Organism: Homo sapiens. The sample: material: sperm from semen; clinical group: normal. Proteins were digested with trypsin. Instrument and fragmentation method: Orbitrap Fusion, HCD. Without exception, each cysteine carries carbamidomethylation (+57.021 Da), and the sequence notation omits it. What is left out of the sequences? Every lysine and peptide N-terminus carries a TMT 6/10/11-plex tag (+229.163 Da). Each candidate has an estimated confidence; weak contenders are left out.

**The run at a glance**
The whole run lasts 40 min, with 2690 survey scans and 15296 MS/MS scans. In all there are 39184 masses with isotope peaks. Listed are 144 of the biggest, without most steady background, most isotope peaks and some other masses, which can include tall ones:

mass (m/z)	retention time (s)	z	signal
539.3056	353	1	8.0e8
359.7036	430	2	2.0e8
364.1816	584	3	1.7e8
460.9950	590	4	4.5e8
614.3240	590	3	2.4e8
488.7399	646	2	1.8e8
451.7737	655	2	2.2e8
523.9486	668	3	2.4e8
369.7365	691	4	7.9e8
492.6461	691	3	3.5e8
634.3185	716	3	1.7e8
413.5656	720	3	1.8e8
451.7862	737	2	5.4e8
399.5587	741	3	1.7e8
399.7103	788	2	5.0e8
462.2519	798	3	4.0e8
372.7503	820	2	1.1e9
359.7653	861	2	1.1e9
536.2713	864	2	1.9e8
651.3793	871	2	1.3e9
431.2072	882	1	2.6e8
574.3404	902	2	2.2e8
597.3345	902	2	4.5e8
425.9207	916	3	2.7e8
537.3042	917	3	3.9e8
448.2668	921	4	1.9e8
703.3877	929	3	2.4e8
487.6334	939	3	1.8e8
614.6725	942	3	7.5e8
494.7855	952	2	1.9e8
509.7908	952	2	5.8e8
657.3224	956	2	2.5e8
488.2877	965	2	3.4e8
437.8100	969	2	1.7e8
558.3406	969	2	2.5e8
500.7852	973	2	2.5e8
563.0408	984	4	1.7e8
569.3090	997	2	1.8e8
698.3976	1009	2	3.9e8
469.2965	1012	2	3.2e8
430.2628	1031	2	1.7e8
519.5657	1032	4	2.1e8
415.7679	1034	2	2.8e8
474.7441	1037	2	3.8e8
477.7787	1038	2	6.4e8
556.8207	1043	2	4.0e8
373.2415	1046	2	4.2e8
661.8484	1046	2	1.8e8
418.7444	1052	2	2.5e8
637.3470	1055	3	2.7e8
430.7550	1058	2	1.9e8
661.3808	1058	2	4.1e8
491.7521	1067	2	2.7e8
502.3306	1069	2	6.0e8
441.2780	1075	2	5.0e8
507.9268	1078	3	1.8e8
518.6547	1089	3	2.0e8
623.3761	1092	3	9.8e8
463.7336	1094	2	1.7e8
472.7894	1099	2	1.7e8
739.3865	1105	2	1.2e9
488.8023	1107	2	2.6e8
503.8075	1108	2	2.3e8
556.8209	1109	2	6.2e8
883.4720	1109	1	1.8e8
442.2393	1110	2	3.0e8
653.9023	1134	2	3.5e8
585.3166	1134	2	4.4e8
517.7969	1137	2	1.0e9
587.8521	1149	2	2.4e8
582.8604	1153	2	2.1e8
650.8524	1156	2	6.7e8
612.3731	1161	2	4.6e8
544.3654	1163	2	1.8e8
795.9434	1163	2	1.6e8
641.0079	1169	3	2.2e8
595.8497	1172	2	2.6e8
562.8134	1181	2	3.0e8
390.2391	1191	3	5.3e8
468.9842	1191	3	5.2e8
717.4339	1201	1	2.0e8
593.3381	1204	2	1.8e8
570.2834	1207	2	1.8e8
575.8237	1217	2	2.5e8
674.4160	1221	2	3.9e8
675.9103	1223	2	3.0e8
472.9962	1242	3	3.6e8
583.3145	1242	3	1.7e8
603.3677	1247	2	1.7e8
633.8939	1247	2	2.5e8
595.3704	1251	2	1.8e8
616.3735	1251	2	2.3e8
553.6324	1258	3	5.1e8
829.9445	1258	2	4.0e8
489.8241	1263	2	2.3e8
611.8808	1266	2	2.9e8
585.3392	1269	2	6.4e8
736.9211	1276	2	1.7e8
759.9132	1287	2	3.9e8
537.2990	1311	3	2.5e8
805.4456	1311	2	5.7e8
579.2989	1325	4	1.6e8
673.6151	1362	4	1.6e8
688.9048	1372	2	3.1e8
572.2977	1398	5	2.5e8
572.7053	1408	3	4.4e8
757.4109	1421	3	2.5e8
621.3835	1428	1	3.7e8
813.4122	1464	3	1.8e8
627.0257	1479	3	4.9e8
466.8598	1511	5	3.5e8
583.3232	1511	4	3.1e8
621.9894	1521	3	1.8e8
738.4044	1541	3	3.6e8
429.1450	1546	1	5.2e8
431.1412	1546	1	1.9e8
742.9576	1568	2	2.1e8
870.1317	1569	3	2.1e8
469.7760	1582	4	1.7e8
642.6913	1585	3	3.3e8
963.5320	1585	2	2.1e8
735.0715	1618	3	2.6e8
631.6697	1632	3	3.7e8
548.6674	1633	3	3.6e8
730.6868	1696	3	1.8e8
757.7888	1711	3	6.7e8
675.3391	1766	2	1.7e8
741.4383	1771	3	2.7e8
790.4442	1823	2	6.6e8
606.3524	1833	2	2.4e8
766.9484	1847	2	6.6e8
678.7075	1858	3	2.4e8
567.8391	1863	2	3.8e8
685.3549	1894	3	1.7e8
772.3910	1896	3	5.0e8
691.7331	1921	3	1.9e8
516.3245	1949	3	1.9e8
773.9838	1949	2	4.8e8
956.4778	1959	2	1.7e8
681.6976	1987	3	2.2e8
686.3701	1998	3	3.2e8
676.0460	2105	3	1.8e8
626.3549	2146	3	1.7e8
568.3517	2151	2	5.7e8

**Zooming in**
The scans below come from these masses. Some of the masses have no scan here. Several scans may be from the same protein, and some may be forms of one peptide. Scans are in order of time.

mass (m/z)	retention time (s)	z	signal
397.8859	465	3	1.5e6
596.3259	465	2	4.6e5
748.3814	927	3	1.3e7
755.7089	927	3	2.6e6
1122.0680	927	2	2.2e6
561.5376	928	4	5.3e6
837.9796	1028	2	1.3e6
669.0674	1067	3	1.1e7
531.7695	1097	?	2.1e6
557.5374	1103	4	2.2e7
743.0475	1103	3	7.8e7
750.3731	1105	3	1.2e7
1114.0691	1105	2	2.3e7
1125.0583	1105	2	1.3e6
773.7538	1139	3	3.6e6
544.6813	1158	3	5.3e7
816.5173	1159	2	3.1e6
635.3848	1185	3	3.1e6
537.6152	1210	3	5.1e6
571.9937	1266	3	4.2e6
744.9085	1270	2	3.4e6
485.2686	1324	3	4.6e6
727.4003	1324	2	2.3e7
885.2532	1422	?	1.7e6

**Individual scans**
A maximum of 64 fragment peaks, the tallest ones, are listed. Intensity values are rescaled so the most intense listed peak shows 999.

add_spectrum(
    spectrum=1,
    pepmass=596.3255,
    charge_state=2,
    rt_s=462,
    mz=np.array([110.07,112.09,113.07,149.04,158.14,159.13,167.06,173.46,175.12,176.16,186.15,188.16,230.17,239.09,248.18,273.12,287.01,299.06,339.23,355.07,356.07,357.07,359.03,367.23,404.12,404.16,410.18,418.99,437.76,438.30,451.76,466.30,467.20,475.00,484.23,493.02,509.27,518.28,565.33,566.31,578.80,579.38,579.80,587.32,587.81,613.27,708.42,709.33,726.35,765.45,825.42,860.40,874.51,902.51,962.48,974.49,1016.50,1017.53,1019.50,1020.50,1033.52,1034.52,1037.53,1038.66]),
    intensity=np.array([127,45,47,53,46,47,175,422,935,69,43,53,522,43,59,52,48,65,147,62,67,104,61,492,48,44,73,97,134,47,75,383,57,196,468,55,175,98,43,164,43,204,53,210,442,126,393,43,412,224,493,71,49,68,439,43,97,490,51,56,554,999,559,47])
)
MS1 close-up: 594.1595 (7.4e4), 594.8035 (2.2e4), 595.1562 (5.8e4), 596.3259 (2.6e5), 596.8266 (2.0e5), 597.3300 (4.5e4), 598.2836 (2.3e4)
Rank 1: HVLEGHDR
Probability: 99%
Peak identities: 110.07 -> immonium H, 112.09 -> immonium R-NH3, 175.12 -> y1, 230.17 -> cleaved tag, 273.12 -> y2-NH3, 339.23 -> a1, 367.23 -> b1, 410.18 -> y3-NH3, 438.30 -> a2, 451.76 -> b6 2+, 466.30 -> b2, 467.20 -> y4-NH3, 484.23 -> y4, 509.27 -> b7 2+, 579.38 -> b3, 587.32 -> precursor-H2O 2+, 587.81 -> precursor-NH3 2+, 613.27 -> y5, 708.42 -> b4, 709.33 -> y6-NH3, 726.35 -> y6, 765.45 -> b5, 825.42 -> y7, 874.51 -> a6, 902.51 -> b6, 1017.53 -> b7

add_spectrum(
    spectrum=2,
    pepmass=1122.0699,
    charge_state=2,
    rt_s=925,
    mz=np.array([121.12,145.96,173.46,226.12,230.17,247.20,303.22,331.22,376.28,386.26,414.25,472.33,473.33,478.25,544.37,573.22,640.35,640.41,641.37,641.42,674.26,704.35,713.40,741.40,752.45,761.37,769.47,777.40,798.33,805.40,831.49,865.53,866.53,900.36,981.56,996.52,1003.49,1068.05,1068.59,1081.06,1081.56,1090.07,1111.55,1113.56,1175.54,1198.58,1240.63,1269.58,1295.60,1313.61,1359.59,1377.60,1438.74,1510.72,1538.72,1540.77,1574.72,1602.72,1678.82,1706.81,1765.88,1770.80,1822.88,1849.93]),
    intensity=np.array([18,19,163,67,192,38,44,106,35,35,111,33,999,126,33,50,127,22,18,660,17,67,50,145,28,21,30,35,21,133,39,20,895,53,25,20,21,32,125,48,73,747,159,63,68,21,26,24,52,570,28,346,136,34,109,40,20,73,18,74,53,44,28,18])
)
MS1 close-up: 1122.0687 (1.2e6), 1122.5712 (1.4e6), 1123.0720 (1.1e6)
Rank 1: TM(+15.99)PETPTGDSDPQPAPK
Probability: 99%
Peak identities: 226.12 -> PQ internal, 230.17 -> cleaved tag, 303.22 -> a1, 331.22 -> b1, 376.28 -> y1, 414.25 -> b2-CH4SO, 473.33 -> y2, 478.25 -> b2, 544.37 -> y3, 573.22 -> PTGDSD internal, 640.35 -> b4-CH4SO, 641.42 -> y4, 704.35 -> b4, 741.40 -> b5-CH4SO, 752.45 -> y5-NH3, 769.47 -> y5, 777.40 -> a5, 805.40 -> b5, 866.53 -> y6, 981.56 -> y7, 996.52 -> b8-CH4SO, 1003.49 -> b7, 1068.59 -> y8, 1090.07 -> precursor-CH4SO 2+, 1111.55 -> b9-CH4SO, 1113.56 -> precursor-NH3 2+, 1175.54 -> b9, 1198.58 -> b10-CH4SO, 1240.63 -> y10, 1313.61 -> b11-CH4SO, 1359.59 -> b11-H2O, 1377.60 -> b11, 1438.74 -> y12, 1538.72 -> b13-CH4SO, 1574.72 -> a13, 1602.72 -> b13, 1706.81 -> b15-CH4SO, 1765.88 -> y15, 1770.80 -> b15

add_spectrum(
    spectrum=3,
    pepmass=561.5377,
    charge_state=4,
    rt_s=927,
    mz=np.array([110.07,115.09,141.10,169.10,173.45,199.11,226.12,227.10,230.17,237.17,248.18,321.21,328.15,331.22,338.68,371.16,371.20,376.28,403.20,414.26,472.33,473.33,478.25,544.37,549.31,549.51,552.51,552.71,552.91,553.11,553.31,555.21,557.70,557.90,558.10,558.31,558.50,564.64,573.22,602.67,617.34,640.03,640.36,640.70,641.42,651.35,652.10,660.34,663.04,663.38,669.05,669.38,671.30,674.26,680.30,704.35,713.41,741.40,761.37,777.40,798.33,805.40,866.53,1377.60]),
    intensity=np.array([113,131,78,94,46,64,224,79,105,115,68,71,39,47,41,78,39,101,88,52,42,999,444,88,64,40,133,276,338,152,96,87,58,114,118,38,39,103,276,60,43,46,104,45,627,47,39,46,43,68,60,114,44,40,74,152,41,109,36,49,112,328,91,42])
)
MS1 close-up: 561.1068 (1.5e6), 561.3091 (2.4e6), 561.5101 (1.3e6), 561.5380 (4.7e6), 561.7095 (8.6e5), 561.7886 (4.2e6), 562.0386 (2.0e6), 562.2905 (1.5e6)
Same neutral mass as scan 2, in a different charge state and at about the same time. The peaks in common include that scan's b4, b5, b11, y1, y2, y3, y4 and y6.
Rank 1: TM(+15.99)PETPTGDSDPQPAPK
Probability: 99%
Peak identities: 141.10 -> PA-CO internal, 169.10 -> PA internal, 199.11 -> TP internal, 226.12 -> PQ internal, 227.10 -> PE internal, 230.17 -> cleaved tag, 237.17 -> y2 2+, 321.21 -> y4 2+, 328.15 -> PET internal, 331.22 -> b1, 371.16 -> PTGD internal, 376.28 -> y1, 414.26 -> b2-CH4SO, 473.33 -> y2, 478.25 -> b2, 544.37 -> y3, 573.22 -> PTGDSD internal, 641.42 -> y4, 704.35 -> b4, 741.40 -> b5-CH4SO, 777.40 -> a5, 805.40 -> b5, 866.53 -> y6, 1377.60 -> b11

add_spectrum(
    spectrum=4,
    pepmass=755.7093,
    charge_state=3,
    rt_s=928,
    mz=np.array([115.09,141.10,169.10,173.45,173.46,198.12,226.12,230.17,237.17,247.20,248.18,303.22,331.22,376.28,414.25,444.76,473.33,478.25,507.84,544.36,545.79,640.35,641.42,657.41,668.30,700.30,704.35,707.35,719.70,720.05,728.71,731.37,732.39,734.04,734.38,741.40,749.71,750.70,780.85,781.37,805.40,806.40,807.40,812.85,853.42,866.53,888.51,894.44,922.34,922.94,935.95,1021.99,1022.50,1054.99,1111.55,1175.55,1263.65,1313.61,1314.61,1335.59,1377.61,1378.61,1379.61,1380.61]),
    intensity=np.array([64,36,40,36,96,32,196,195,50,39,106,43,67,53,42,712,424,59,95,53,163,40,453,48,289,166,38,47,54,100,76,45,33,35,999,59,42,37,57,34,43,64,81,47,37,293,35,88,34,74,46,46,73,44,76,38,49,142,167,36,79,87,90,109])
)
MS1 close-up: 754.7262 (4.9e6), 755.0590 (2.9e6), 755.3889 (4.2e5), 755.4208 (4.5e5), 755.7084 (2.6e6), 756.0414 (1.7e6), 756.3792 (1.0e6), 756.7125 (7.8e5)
Rank 1: unidentified

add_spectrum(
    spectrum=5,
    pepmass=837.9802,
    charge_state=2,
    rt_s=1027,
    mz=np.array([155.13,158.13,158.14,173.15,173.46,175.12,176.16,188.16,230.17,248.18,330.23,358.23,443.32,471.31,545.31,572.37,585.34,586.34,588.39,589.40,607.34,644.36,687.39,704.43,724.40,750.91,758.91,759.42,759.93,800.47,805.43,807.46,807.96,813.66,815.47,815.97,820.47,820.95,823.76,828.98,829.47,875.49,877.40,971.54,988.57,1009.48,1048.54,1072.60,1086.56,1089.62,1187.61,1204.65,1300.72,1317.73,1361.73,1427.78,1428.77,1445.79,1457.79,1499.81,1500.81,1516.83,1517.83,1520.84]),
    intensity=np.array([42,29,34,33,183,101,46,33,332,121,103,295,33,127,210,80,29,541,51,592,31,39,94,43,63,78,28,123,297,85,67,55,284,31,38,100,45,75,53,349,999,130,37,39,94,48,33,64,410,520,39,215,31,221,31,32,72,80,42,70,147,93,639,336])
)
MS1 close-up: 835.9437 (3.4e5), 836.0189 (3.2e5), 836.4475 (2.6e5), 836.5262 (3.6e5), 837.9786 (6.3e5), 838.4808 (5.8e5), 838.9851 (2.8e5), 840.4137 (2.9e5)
Rank 1: QLDTLGNDKGR
Probability: 99%
Peak identities: 175.12 -> y1, 230.17 -> cleaved tag, 330.23 -> a1, 358.23 -> b1, 443.32 -> a2, 471.31 -> b2, 545.31 -> y8 2+, 572.37 -> y3-NH3, 586.34 -> b3, 589.40 -> y3, 644.36 -> GNDK internal, 687.39 -> b4, 704.43 -> y4, 800.47 -> b5, 828.98 -> precursor-H2O 2+, 829.47 -> precursor-NH3 2+, 875.49 -> y6, 971.54 -> b7, 988.57 -> y7, 1072.60 -> y8-NH3, 1086.56 -> b8, 1089.62 -> y8, 1187.61 -> y9-NH3, 1204.65 -> y9, 1300.72 -> y10-NH3, 1317.73 -> y10

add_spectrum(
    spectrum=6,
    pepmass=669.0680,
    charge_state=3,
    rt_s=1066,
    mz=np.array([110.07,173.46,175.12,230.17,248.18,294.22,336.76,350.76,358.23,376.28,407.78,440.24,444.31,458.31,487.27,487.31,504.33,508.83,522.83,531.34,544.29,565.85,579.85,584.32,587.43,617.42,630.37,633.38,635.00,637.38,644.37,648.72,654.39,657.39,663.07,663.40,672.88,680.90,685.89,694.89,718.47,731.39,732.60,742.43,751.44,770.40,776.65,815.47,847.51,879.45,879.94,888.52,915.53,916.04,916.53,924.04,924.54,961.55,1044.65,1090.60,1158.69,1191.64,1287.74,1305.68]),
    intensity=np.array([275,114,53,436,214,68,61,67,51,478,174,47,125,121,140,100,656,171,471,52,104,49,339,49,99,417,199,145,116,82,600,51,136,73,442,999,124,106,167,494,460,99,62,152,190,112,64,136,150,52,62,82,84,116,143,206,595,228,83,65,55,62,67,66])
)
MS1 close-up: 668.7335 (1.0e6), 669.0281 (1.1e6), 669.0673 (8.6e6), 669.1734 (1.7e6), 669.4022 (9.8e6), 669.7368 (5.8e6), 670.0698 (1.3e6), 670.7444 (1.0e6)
Rank 1: KINTENETLQK
Probability: 99%
Peak identities: 230.17 -> cleaved tag, 294.22 -> b1 2+, 350.76 -> b2 2+, 376.28 -> y1, 407.78 -> b3 2+, 458.31 -> b4 2+, 487.31 -> y2-NH3, 504.33 -> y2, 522.83 -> b5 2+, 579.85 -> b6 2+, 587.43 -> b1, 617.42 -> y3, 644.37 -> b7 2+, 663.07 -> precursor-H2O 3+, 663.40 -> precursor-NH3 3+, 685.89 -> b8-H2O 2+, 694.89 -> b8 2+, 718.47 -> y4, 742.43 -> b9-H2O 2+, 751.44 -> b9 2+, 815.47 -> b10 2+, 847.51 -> y5, 961.55 -> y6, 1044.65 -> b5, 1090.60 -> y7, 1158.69 -> b6, 1191.64 -> y8, 1287.74 -> b7, 1305.68 -> y9

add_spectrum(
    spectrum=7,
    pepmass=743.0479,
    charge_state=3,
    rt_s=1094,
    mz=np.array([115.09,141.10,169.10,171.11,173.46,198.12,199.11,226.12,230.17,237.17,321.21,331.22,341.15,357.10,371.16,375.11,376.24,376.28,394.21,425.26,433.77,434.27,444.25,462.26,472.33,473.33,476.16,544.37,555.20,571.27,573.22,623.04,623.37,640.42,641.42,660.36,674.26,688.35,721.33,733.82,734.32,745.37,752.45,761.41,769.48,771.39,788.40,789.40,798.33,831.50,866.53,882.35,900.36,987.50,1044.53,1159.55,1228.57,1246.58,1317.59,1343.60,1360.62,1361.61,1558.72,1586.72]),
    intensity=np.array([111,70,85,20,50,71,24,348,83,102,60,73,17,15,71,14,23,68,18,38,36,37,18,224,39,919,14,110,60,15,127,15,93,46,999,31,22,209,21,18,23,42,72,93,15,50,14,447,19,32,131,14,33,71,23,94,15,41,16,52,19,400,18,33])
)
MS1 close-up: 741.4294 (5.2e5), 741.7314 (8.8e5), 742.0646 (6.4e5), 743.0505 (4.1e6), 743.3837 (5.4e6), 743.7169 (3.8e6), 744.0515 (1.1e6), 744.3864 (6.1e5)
Compared with scan 3, this peptide measures about 16.00 Da lighter. The peaks in common include scan 3's b1, y1, y2, y2 2+, y3, y4, y4 2+ and y6. Moved by the same mass: scan 3's b2 to 462.26, b4 to 688.35, b5 to 789.40, b11 to 1361.61.
Rank 1: TMPETPTGDSDPQPAPK
Probability: 99%
Peak identities: 141.10 -> PA-CO internal, 169.10 -> PA internal, 171.11 -> TP-CO internal, 198.12 -> PQ-CO internal, 199.11 -> TP internal, 226.12 -> PQ internal, 230.17 -> cleaved tag, 237.17 -> y2 2+, 321.21 -> y4 2+, 331.22 -> b1, 341.15 -> DPQ internal, 371.16 -> PTGD internal, 375.11 -> GDSD internal, 376.28 -> y1, 394.21 -> PQPA internal, 425.26 -> y6-NH3 2+, 433.77 -> y6 2+, 434.27 -> a2, 444.25 -> b2-H2O, 462.26 -> b2, 473.33 -> y2, 544.37 -> y3, 573.22 -> PTGDSD internal, 641.42 -> y4, 660.36 -> a4, 688.35 -> b4, 752.45 -> y5-NH3, 761.41 -> a5, 769.48 -> y5, 771.39 -> b5-H2O, 789.40 -> b5, 866.53 -> y6, 987.50 -> b7, 1044.53 -> b8, 1159.55 -> b9, 1228.57 -> b10-H2O, 1246.58 -> b10, 1343.60 -> b11-H2O, 1361.61 -> b11, 1558.72 -> a13, 1586.72 -> b13

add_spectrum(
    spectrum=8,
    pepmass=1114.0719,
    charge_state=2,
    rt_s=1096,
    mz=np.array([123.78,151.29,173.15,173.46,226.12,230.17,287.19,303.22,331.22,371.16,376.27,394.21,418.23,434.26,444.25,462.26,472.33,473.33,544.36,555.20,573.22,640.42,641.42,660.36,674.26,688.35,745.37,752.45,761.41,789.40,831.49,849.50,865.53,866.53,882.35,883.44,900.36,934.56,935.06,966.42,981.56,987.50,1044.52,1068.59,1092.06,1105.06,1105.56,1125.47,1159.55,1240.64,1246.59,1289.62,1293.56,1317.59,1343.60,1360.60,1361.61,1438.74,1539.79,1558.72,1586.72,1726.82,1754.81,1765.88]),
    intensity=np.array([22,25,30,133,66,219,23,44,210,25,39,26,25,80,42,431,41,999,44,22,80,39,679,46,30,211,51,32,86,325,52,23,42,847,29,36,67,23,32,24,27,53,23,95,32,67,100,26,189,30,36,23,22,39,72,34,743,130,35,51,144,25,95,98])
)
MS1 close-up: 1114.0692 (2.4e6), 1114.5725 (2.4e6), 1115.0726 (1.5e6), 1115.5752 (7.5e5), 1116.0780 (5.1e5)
The same neutral mass as scan 7, at another charge and at about the same time. Recurring here: that scan's b10, b11, b13, y1, y2, y3, y4 and y6.
Rank 1: TMPETPTGDSDPQPAPK
Probability: 99%
Peak identities: 226.12 -> PQ internal, 230.17 -> cleaved tag, 303.22 -> a1, 331.22 -> b1, 371.16 -> PTGD internal, 376.27 -> y1, 394.21 -> PQPA internal, 434.26 -> a2, 444.25 -> b2-H2O, 462.26 -> b2, 473.33 -> y2, 544.36 -> y3, 573.22 -> PTGDSD internal, 641.42 -> y4, 660.36 -> a4, 688.35 -> b4, 752.45 -> y5-NH3, 761.41 -> a5, 789.40 -> b5, 849.50 -> y6-NH3, 866.53 -> y6, 883.44 -> y15 2+, 981.56 -> y7, 987.50 -> b7, 1044.52 -> b8, 1068.59 -> y8, 1105.06 -> precursor-H2O 2+, 1105.56 -> precursor-NH3 2+, 1159.55 -> b9, 1240.64 -> y10, 1246.59 -> b10, 1343.60 -> b11-H2O, 1361.61 -> b11, 1438.74 -> y12, 1539.79 -> y13, 1558.72 -> a13, 1586.72 -> b13, 1726.82 -> a15, 1754.81 -> b15, 1765.88 -> y15

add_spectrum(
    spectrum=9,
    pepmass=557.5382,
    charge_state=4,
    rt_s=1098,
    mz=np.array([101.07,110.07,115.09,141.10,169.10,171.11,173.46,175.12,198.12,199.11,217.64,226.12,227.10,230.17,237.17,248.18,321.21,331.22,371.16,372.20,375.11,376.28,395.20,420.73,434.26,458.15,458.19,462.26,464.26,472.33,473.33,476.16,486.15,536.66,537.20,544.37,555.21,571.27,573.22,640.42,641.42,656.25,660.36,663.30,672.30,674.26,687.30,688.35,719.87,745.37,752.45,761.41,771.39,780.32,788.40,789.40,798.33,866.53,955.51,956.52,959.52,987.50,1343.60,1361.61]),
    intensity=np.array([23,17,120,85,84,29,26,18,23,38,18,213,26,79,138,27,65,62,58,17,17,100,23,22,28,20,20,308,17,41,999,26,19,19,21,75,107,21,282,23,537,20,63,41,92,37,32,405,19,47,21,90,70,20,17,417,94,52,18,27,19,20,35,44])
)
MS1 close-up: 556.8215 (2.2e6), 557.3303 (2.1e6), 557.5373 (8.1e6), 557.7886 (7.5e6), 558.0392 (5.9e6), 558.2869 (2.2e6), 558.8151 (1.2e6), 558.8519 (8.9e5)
The same neutral mass as scan 7, in a different charge state and at about the same time. Recurring here: that scan's b11, y1, y2, y2 2+, y3, y4, y4 2+ and y6.
Rank 1: TMPETPTGDSDPQPAPK
Probability: 99%
Peak identities: 101.07 -> immonium Q, 141.10 -> PA-CO internal, 169.10 -> PA internal, 171.11 -> TP-CO internal, 198.12 -> PQ-CO internal, 199.11 -> TP internal, 226.12 -> PQ internal, 227.10 -> PE internal, 230.17 -> cleaved tag, 237.17 -> y2 2+, 321.21 -> y4 2+, 331.22 -> b1, 371.16 -> PTGD internal, 375.11 -> GDSD internal, 376.28 -> y1, 434.26 -> a2, 458.19 -> PTGDS internal, 462.26 -> b2, 473.33 -> y2, 544.37 -> y3, 573.22 -> PTGDSD internal, 641.42 -> y4, 660.36 -> a4, 688.35 -> b4, 719.87 -> y12 2+, 752.45 -> y5-NH3, 761.41 -> a5, 771.39 -> b5-H2O, 789.40 -> b5, 866.53 -> y6, 987.50 -> b7, 1343.60 -> b11-H2O, 1361.61 -> b11

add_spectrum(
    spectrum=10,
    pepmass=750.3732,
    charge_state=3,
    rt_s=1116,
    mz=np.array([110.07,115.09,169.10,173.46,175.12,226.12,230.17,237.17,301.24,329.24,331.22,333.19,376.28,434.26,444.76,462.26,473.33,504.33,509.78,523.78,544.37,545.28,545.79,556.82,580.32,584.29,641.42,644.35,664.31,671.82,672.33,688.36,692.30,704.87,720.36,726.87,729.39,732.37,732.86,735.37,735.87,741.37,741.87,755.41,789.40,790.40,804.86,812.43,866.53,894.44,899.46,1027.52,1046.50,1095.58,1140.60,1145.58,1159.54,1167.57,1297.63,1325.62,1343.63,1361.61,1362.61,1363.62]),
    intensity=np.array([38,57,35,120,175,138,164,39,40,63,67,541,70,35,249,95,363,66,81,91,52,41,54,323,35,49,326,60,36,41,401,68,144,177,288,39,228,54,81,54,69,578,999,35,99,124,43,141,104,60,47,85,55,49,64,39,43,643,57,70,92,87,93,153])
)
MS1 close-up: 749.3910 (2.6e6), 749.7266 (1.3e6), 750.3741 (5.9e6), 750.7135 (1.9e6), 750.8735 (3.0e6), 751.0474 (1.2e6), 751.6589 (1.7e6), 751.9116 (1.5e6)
Against scan 8, the neutral mass is about 21.97 Da heavier. Shared peaks include that scan's b4, b5, b9, y1, y2, y3, y4 and y6. Shifted by that mass, divided by the ion's charge: scan 8's y15 2+ to 894.44.
Rank 1: TMPETPTGDSDPQPAPK + a sodium ion in place of a proton (+21.982 Da) (site open)
Probability: 90%
Peak identities: 230.17 -> cleaved tag, 237.17 -> y2 2+, 331.22 -> b1, 376.28 -> y1, 434.26 -> a2, 462.26 -> b2, 473.33 -> y2, 544.37 -> y3, 545.79 -> y8 2+, 641.42 -> y4, 688.36 -> b4, 789.40 -> b5, 866.53 -> y6, 894.44 -> y15 2+, 1159.54 -> b9

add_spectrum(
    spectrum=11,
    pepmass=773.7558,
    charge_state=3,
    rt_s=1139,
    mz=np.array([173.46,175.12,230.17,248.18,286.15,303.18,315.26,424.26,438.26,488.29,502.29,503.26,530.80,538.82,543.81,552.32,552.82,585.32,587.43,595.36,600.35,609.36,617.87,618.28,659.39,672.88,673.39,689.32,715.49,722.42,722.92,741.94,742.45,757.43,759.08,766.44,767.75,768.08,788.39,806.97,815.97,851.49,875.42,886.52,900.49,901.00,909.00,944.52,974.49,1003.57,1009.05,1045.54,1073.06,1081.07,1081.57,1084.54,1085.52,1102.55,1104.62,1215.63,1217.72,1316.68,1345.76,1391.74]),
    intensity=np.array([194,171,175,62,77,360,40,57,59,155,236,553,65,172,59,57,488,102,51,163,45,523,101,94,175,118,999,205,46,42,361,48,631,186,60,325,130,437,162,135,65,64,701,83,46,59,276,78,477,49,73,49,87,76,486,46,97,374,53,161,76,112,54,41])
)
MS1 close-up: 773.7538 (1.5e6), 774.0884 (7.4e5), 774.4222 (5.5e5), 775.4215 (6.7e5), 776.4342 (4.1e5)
Rank 1: KQCQTLQVSVADAEQR
Probability: 99%
Peak identities: 175.12 -> y1, 230.17 -> cleaved tag, 286.15 -> y2-NH3, 303.18 -> y2, 438.26 -> b3 2+, 502.29 -> b4 2+, 503.26 -> y4, 543.81 -> b5-H2O 2+, 552.82 -> b5 2+, 587.43 -> b1, 600.35 -> b6-H2O 2+, 609.36 -> b6 2+, 618.28 -> y5, 673.39 -> b7 2+, 689.32 -> y6, 715.49 -> b2, 722.92 -> b8 2+, 757.43 -> b9-H2O 2+, 766.44 -> b9 2+, 767.75 -> precursor-H2O 3+, 768.08 -> precursor-NH3 3+, 788.39 -> y7, 806.97 -> b10-H2O 2+, 815.97 -> b10 2+, 851.49 -> b11 2+, 875.42 -> y8, 900.49 -> b12-NH3 2+, 901.00 -> b12-NH3 2+ 13C, 909.00 -> b12 2+, 944.52 -> b13 2+, 974.49 -> y9, 1003.57 -> b4, 1009.05 -> b14 2+, 1084.54 -> y10-H2O, 1085.52 -> y10-NH3, 1102.55 -> y10, 1104.62 -> b5, 1215.63 -> y11, 1316.68 -> y12, 1345.76 -> b7

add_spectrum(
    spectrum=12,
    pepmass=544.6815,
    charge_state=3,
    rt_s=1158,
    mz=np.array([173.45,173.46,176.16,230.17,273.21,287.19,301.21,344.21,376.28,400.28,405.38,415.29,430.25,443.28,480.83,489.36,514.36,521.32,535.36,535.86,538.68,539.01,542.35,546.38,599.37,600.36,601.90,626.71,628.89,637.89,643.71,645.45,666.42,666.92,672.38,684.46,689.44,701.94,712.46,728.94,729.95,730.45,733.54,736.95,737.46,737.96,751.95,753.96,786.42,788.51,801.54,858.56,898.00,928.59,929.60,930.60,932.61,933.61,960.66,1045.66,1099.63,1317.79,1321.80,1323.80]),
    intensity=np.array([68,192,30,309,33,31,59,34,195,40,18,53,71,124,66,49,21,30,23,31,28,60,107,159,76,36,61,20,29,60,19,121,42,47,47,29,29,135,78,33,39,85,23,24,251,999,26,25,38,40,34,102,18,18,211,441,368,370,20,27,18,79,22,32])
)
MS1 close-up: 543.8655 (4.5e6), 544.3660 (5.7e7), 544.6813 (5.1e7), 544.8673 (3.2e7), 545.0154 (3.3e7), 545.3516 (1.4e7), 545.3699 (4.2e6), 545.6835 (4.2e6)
Rank 1: AEIENIKK
Probability: 90%
Peak identities: 230.17 -> cleaved tag, 273.21 -> a1, 301.21 -> b1, 376.28 -> y1, 430.25 -> b2, 480.83 -> y4 2+, 538.68 -> precursor-H2O 3+, 539.01 -> precursor-NH3 3+, 601.90 -> y6 2+, 628.89 -> b7 2+, 666.42 -> y7 2+, 666.92 -> y7 2+ 13C, 672.38 -> b4, 733.54 -> y2, 786.42 -> b5, 960.66 -> y4
Another precursor seems to contribute: GGVVGIK (2+), giving 344.21 -> b2, 443.28 -> b3, 489.36 -> y2, 542.35 -> b4, 546.38 -> y3, 599.37 -> b5, 645.45 -> y4, 712.46 -> b6, 801.54 -> y6

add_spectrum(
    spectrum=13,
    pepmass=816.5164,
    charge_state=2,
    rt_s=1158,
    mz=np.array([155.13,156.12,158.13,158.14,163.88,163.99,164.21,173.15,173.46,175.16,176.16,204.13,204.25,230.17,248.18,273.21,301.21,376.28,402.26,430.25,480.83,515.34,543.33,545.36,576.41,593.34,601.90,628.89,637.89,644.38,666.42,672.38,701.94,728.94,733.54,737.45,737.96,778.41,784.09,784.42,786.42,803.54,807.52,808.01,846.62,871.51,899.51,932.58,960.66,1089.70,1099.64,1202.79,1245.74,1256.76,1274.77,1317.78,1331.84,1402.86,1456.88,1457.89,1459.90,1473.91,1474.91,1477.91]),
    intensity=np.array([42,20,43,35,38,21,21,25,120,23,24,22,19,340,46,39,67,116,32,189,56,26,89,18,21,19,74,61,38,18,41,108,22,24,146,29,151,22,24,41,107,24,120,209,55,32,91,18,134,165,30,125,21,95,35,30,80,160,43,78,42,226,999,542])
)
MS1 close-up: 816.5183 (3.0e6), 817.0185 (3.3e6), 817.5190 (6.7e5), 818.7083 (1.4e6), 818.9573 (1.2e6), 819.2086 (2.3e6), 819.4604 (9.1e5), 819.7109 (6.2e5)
The same neutral mass as scan 12, at another charge and at about the same time. The peaks in common include scan 12's b5, b7 2+, y1, y2, y4, y4 2+, y6 2+ and y7 2+.
Rank 1: AEIENIKK
Probability: 99%
Peak identities: 230.17 -> cleaved tag, 273.21 -> a1, 301.21 -> b1, 376.28 -> y1, 402.26 -> a2, 430.25 -> b2, 480.83 -> y4 2+, 515.34 -> a3, 543.33 -> b3, 545.36 -> y5 2+, 601.90 -> y6 2+, 628.89 -> b7 2+, 644.38 -> a4, 666.42 -> y7 2+, 672.38 -> b4, 733.54 -> y2, 786.42 -> b5, 807.52 -> precursor-H2O 2+, 808.01 -> precursor-NH3 2+, 846.62 -> y3, 871.51 -> a6, 899.51 -> b6, 960.66 -> y4, 1089.70 -> y5, 1202.79 -> y6, 1256.76 -> b7, 1331.84 -> y7

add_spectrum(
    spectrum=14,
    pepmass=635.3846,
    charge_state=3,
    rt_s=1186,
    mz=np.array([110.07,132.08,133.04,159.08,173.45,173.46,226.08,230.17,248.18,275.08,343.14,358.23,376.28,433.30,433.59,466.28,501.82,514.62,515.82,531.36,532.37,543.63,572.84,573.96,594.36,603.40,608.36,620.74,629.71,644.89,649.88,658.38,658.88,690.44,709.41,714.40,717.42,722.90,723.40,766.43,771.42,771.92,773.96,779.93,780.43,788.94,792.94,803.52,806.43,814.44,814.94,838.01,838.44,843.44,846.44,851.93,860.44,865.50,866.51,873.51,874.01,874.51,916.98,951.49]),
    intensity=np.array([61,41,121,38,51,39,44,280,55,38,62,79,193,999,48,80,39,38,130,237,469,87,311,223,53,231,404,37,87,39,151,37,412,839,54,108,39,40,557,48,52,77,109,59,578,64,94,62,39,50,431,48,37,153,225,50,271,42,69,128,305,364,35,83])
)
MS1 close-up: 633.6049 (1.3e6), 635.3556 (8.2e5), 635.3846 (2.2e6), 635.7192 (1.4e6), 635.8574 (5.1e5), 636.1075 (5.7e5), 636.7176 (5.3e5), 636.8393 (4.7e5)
Rank 1: QLQEDLQSKK
Probability: 90%
Peak identities: 230.17 -> cleaved tag, 358.23 -> b1, 376.28 -> y1, 531.36 -> y5 2+, 629.71 -> precursor-NH3 3+, 644.89 -> y7-NH3 2+, 717.42 -> y8 2+, 773.96 -> y9 2+, 843.44 -> b5

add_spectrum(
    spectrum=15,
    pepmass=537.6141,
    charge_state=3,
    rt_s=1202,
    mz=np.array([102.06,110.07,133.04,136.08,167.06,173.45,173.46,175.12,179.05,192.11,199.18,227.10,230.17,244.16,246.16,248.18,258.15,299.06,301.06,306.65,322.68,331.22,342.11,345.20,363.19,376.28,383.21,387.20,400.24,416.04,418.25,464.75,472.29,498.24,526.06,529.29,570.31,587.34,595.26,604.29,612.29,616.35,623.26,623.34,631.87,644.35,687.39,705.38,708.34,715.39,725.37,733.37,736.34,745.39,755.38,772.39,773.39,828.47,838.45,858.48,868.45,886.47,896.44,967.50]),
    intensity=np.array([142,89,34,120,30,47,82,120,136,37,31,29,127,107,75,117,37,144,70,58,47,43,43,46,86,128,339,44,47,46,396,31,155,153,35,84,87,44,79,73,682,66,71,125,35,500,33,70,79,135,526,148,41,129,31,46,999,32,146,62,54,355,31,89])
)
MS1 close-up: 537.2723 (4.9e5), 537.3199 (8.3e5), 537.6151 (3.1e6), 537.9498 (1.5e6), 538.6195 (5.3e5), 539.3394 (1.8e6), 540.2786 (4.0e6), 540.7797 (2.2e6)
Rank 1: TSPEELLNDHAR
Probability: 99%
Peak identities: 102.06 -> immonium E, 110.07 -> immonium H, 175.12 -> y1, 192.11 -> y3 2+, 227.10 -> PE internal, 230.17 -> cleaved tag, 246.16 -> y2, 306.65 -> y5 2+, 331.22 -> b1, 363.19 -> y6 2+, 383.21 -> y3, 400.24 -> b2-H2O, 418.25 -> b2, 498.24 -> y4, 595.26 -> y5-NH3, 612.29 -> y5, 616.35 -> a4, 644.35 -> b4, 708.34 -> y6-NH3, 725.37 -> y6, 745.39 -> a5, 755.38 -> b5-H2O, 773.39 -> b5, 838.45 -> y7, 858.48 -> a6, 886.47 -> b6, 967.50 -> y8

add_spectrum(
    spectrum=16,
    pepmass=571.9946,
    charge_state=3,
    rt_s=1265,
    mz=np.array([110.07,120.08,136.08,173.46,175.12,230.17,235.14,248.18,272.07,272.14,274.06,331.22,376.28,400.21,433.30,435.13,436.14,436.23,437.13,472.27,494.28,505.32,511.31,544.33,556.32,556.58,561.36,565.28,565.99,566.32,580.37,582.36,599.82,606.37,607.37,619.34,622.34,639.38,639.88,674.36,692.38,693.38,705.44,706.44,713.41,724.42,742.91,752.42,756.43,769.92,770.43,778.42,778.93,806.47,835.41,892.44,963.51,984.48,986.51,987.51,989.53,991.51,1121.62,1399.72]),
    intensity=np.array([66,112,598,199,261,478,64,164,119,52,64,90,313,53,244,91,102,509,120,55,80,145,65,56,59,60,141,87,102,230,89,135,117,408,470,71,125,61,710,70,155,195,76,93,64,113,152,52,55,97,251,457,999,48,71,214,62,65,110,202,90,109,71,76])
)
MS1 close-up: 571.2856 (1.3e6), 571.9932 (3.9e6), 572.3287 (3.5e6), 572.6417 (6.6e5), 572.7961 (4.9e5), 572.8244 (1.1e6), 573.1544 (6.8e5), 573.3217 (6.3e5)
Rank 1: TYQAIKDFNR
Probability: 99%
Peak identities: 120.08 -> immonium F, 136.08 -> immonium Y, 175.12 -> y1, 230.17 -> cleaved tag, 272.14 -> y2-NH3, 331.22 -> b1, 436.23 -> y3, 494.28 -> b2, 511.31 -> y6 2+, 565.99 -> precursor-H2O 3+, 566.32 -> precursor-NH3 3+, 582.36 -> b6 2+, 622.34 -> b3, 639.88 -> b7 2+, 692.38 -> y9 2+, 693.38 -> b4, 713.41 -> b8 2+, 770.43 -> b9 2+, 806.47 -> b5

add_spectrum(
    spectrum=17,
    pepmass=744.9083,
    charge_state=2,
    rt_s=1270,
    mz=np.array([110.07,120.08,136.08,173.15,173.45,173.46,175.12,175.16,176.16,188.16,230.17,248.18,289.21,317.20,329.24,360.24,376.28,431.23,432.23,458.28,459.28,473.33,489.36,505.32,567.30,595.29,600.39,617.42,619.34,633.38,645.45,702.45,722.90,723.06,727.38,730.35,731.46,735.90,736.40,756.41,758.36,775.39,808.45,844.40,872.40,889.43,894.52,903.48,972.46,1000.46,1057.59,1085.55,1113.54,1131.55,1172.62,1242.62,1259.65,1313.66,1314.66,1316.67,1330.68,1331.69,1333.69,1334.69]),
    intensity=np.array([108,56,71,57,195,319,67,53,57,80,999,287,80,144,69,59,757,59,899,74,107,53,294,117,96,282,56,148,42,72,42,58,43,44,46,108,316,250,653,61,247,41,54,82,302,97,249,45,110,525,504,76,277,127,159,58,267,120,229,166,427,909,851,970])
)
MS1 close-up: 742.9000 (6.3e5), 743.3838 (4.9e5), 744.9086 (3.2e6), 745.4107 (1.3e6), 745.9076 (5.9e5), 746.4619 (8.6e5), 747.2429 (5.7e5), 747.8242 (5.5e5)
Rank 1: SDYYNQLK
Probability: 99%
Peak identities: 136.08 -> immonium Y, 230.17 -> cleaved tag, 289.21 -> a1, 317.20 -> b1, 376.28 -> y1, 432.23 -> b2, 489.36 -> y2, 567.30 -> a3, 595.29 -> b3, 600.39 -> y3-NH3, 617.42 -> y3, 731.46 -> y4, 735.90 -> precursor-H2O 2+, 736.40 -> precursor-NH3 2+, 758.36 -> b4, 844.40 -> a5, 872.40 -> b5, 894.52 -> y5, 972.46 -> a6, 1000.46 -> b6, 1057.59 -> y6, 1085.55 -> a7, 1113.54 -> b7, 1172.62 -> y7

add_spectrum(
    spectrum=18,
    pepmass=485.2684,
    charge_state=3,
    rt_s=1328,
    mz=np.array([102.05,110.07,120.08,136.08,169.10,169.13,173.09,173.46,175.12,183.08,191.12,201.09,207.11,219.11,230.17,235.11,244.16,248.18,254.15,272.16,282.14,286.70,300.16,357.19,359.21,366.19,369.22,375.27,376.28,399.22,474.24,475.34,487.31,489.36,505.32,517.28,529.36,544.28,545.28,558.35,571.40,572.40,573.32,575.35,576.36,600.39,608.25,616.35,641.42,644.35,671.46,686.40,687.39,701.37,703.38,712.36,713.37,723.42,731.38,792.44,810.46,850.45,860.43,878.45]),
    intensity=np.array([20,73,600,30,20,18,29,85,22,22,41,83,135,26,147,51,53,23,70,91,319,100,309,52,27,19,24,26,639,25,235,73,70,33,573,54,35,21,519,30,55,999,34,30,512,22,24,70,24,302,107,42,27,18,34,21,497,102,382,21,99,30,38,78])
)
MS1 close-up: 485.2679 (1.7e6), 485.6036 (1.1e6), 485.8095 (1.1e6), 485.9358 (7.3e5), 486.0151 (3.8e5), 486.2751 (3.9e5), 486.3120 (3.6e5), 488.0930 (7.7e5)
Rank 1: EDAVSFAEK
Probability: 99%
Peak identities: 102.05 -> immonium E, 120.08 -> immonium F, 173.09 -> AE-CO internal, 183.08 -> AE-H2O internal, 191.12 -> FA-CO internal, 201.09 -> AE internal, 207.11 -> SF-CO internal, 219.11 -> FA internal, 230.17 -> cleaved tag, 235.11 -> SF internal, 244.16 -> y2-H2O 2+, 359.21 -> b1, 376.28 -> y1, 474.24 -> b2, 487.31 -> y2-H2O, 505.32 -> y2, 517.28 -> a3, 545.28 -> b3, 558.35 -> y3-H2O, 576.36 -> y3, 616.35 -> a4, 644.35 -> b4, 703.38 -> a5, 713.37 -> b5-H2O, 723.42 -> y4, 731.38 -> b5, 792.44 -> y5-H2O, 810.46 -> y5, 850.45 -> a6, 860.43 -> b6-H2O, 878.45 -> b6

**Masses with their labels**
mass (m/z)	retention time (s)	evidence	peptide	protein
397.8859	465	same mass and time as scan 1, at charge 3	HVLEGHDR	COPA
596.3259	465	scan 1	HVLEGHDR	COPA
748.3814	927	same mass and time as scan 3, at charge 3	TM(+15.99)PETPTGDSDPQPAPK	SPANXB1
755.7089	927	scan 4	unassigned	-
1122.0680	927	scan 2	TM(+15.99)PETPTGDSDPQPAPK	SPANXB1
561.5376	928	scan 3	TM(+15.99)PETPTGDSDPQPAPK	SPANXB1
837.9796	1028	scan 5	QLDTLGNDKGR	KRT4 (or a close relative), a contaminant
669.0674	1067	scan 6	KINTENETLQK	CCDC27
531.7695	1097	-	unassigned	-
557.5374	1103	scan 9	TMPETPTGDSDPQPAPK	SPANXB1
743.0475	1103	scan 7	TMPETPTGDSDPQPAPK	SPANXB1
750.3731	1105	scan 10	TMPETPTGDSDPQPAPK + a sodium ion in place of a proton (+21.982 Da) (site open)	SPANXB1
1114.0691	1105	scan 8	TMPETPTGDSDPQPAPK	SPANXB1
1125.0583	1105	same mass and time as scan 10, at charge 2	TMPETPTGDSDPQPAPK + a sodium ion in place of a proton (+21.982 Da) (site open)	SPANXB1
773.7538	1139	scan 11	KQCQTLQVSVADAEQR	KRT4 (or a close relative), a contaminant
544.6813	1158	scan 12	AEIENIKK	KRT4 (or a close relative), a contaminant
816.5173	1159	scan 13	AEIENIKK	KRT4 (or a close relative), a contaminant
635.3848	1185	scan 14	QLQEDLQSKK	CCDC27
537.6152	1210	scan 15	TSPEELLNDHAR	SPANXB1 (or a close relative)
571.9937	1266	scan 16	TYQAIKDFNR	ACACA
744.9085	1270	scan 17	SDYYNQLK	CCDC27
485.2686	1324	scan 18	EDAVSFAEK	NDUFS4
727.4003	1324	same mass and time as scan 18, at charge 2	EDAVSFAEK	NDUFS4
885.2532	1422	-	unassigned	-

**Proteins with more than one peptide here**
- Scans 2, 3, 7, 8, 9, 10 and 15: 2 peptides of Sperm protein associated with the nucleus on the X chromosome B1 (SPANXB1, Q9NS25). These scans cover residues 30-46 and 68-79 of its 103 residues. 1 of the peptides could also come from a close relative.
- Scans 5, 11, 12 and 13: 3 peptides of Keratin, type II cytoskeletal 4 (KRT4, P19013), a common contaminant. These scans cover residues 198-208 and 367-389 of its 520 residues.
- Scans 6, 14 and 17: 3 peptides of Coiled-coil domain-containing protein 27 (CCDC27, Q2M243). These scans cover residues 459-469, 552-561 and 623-630 of its 656 residues.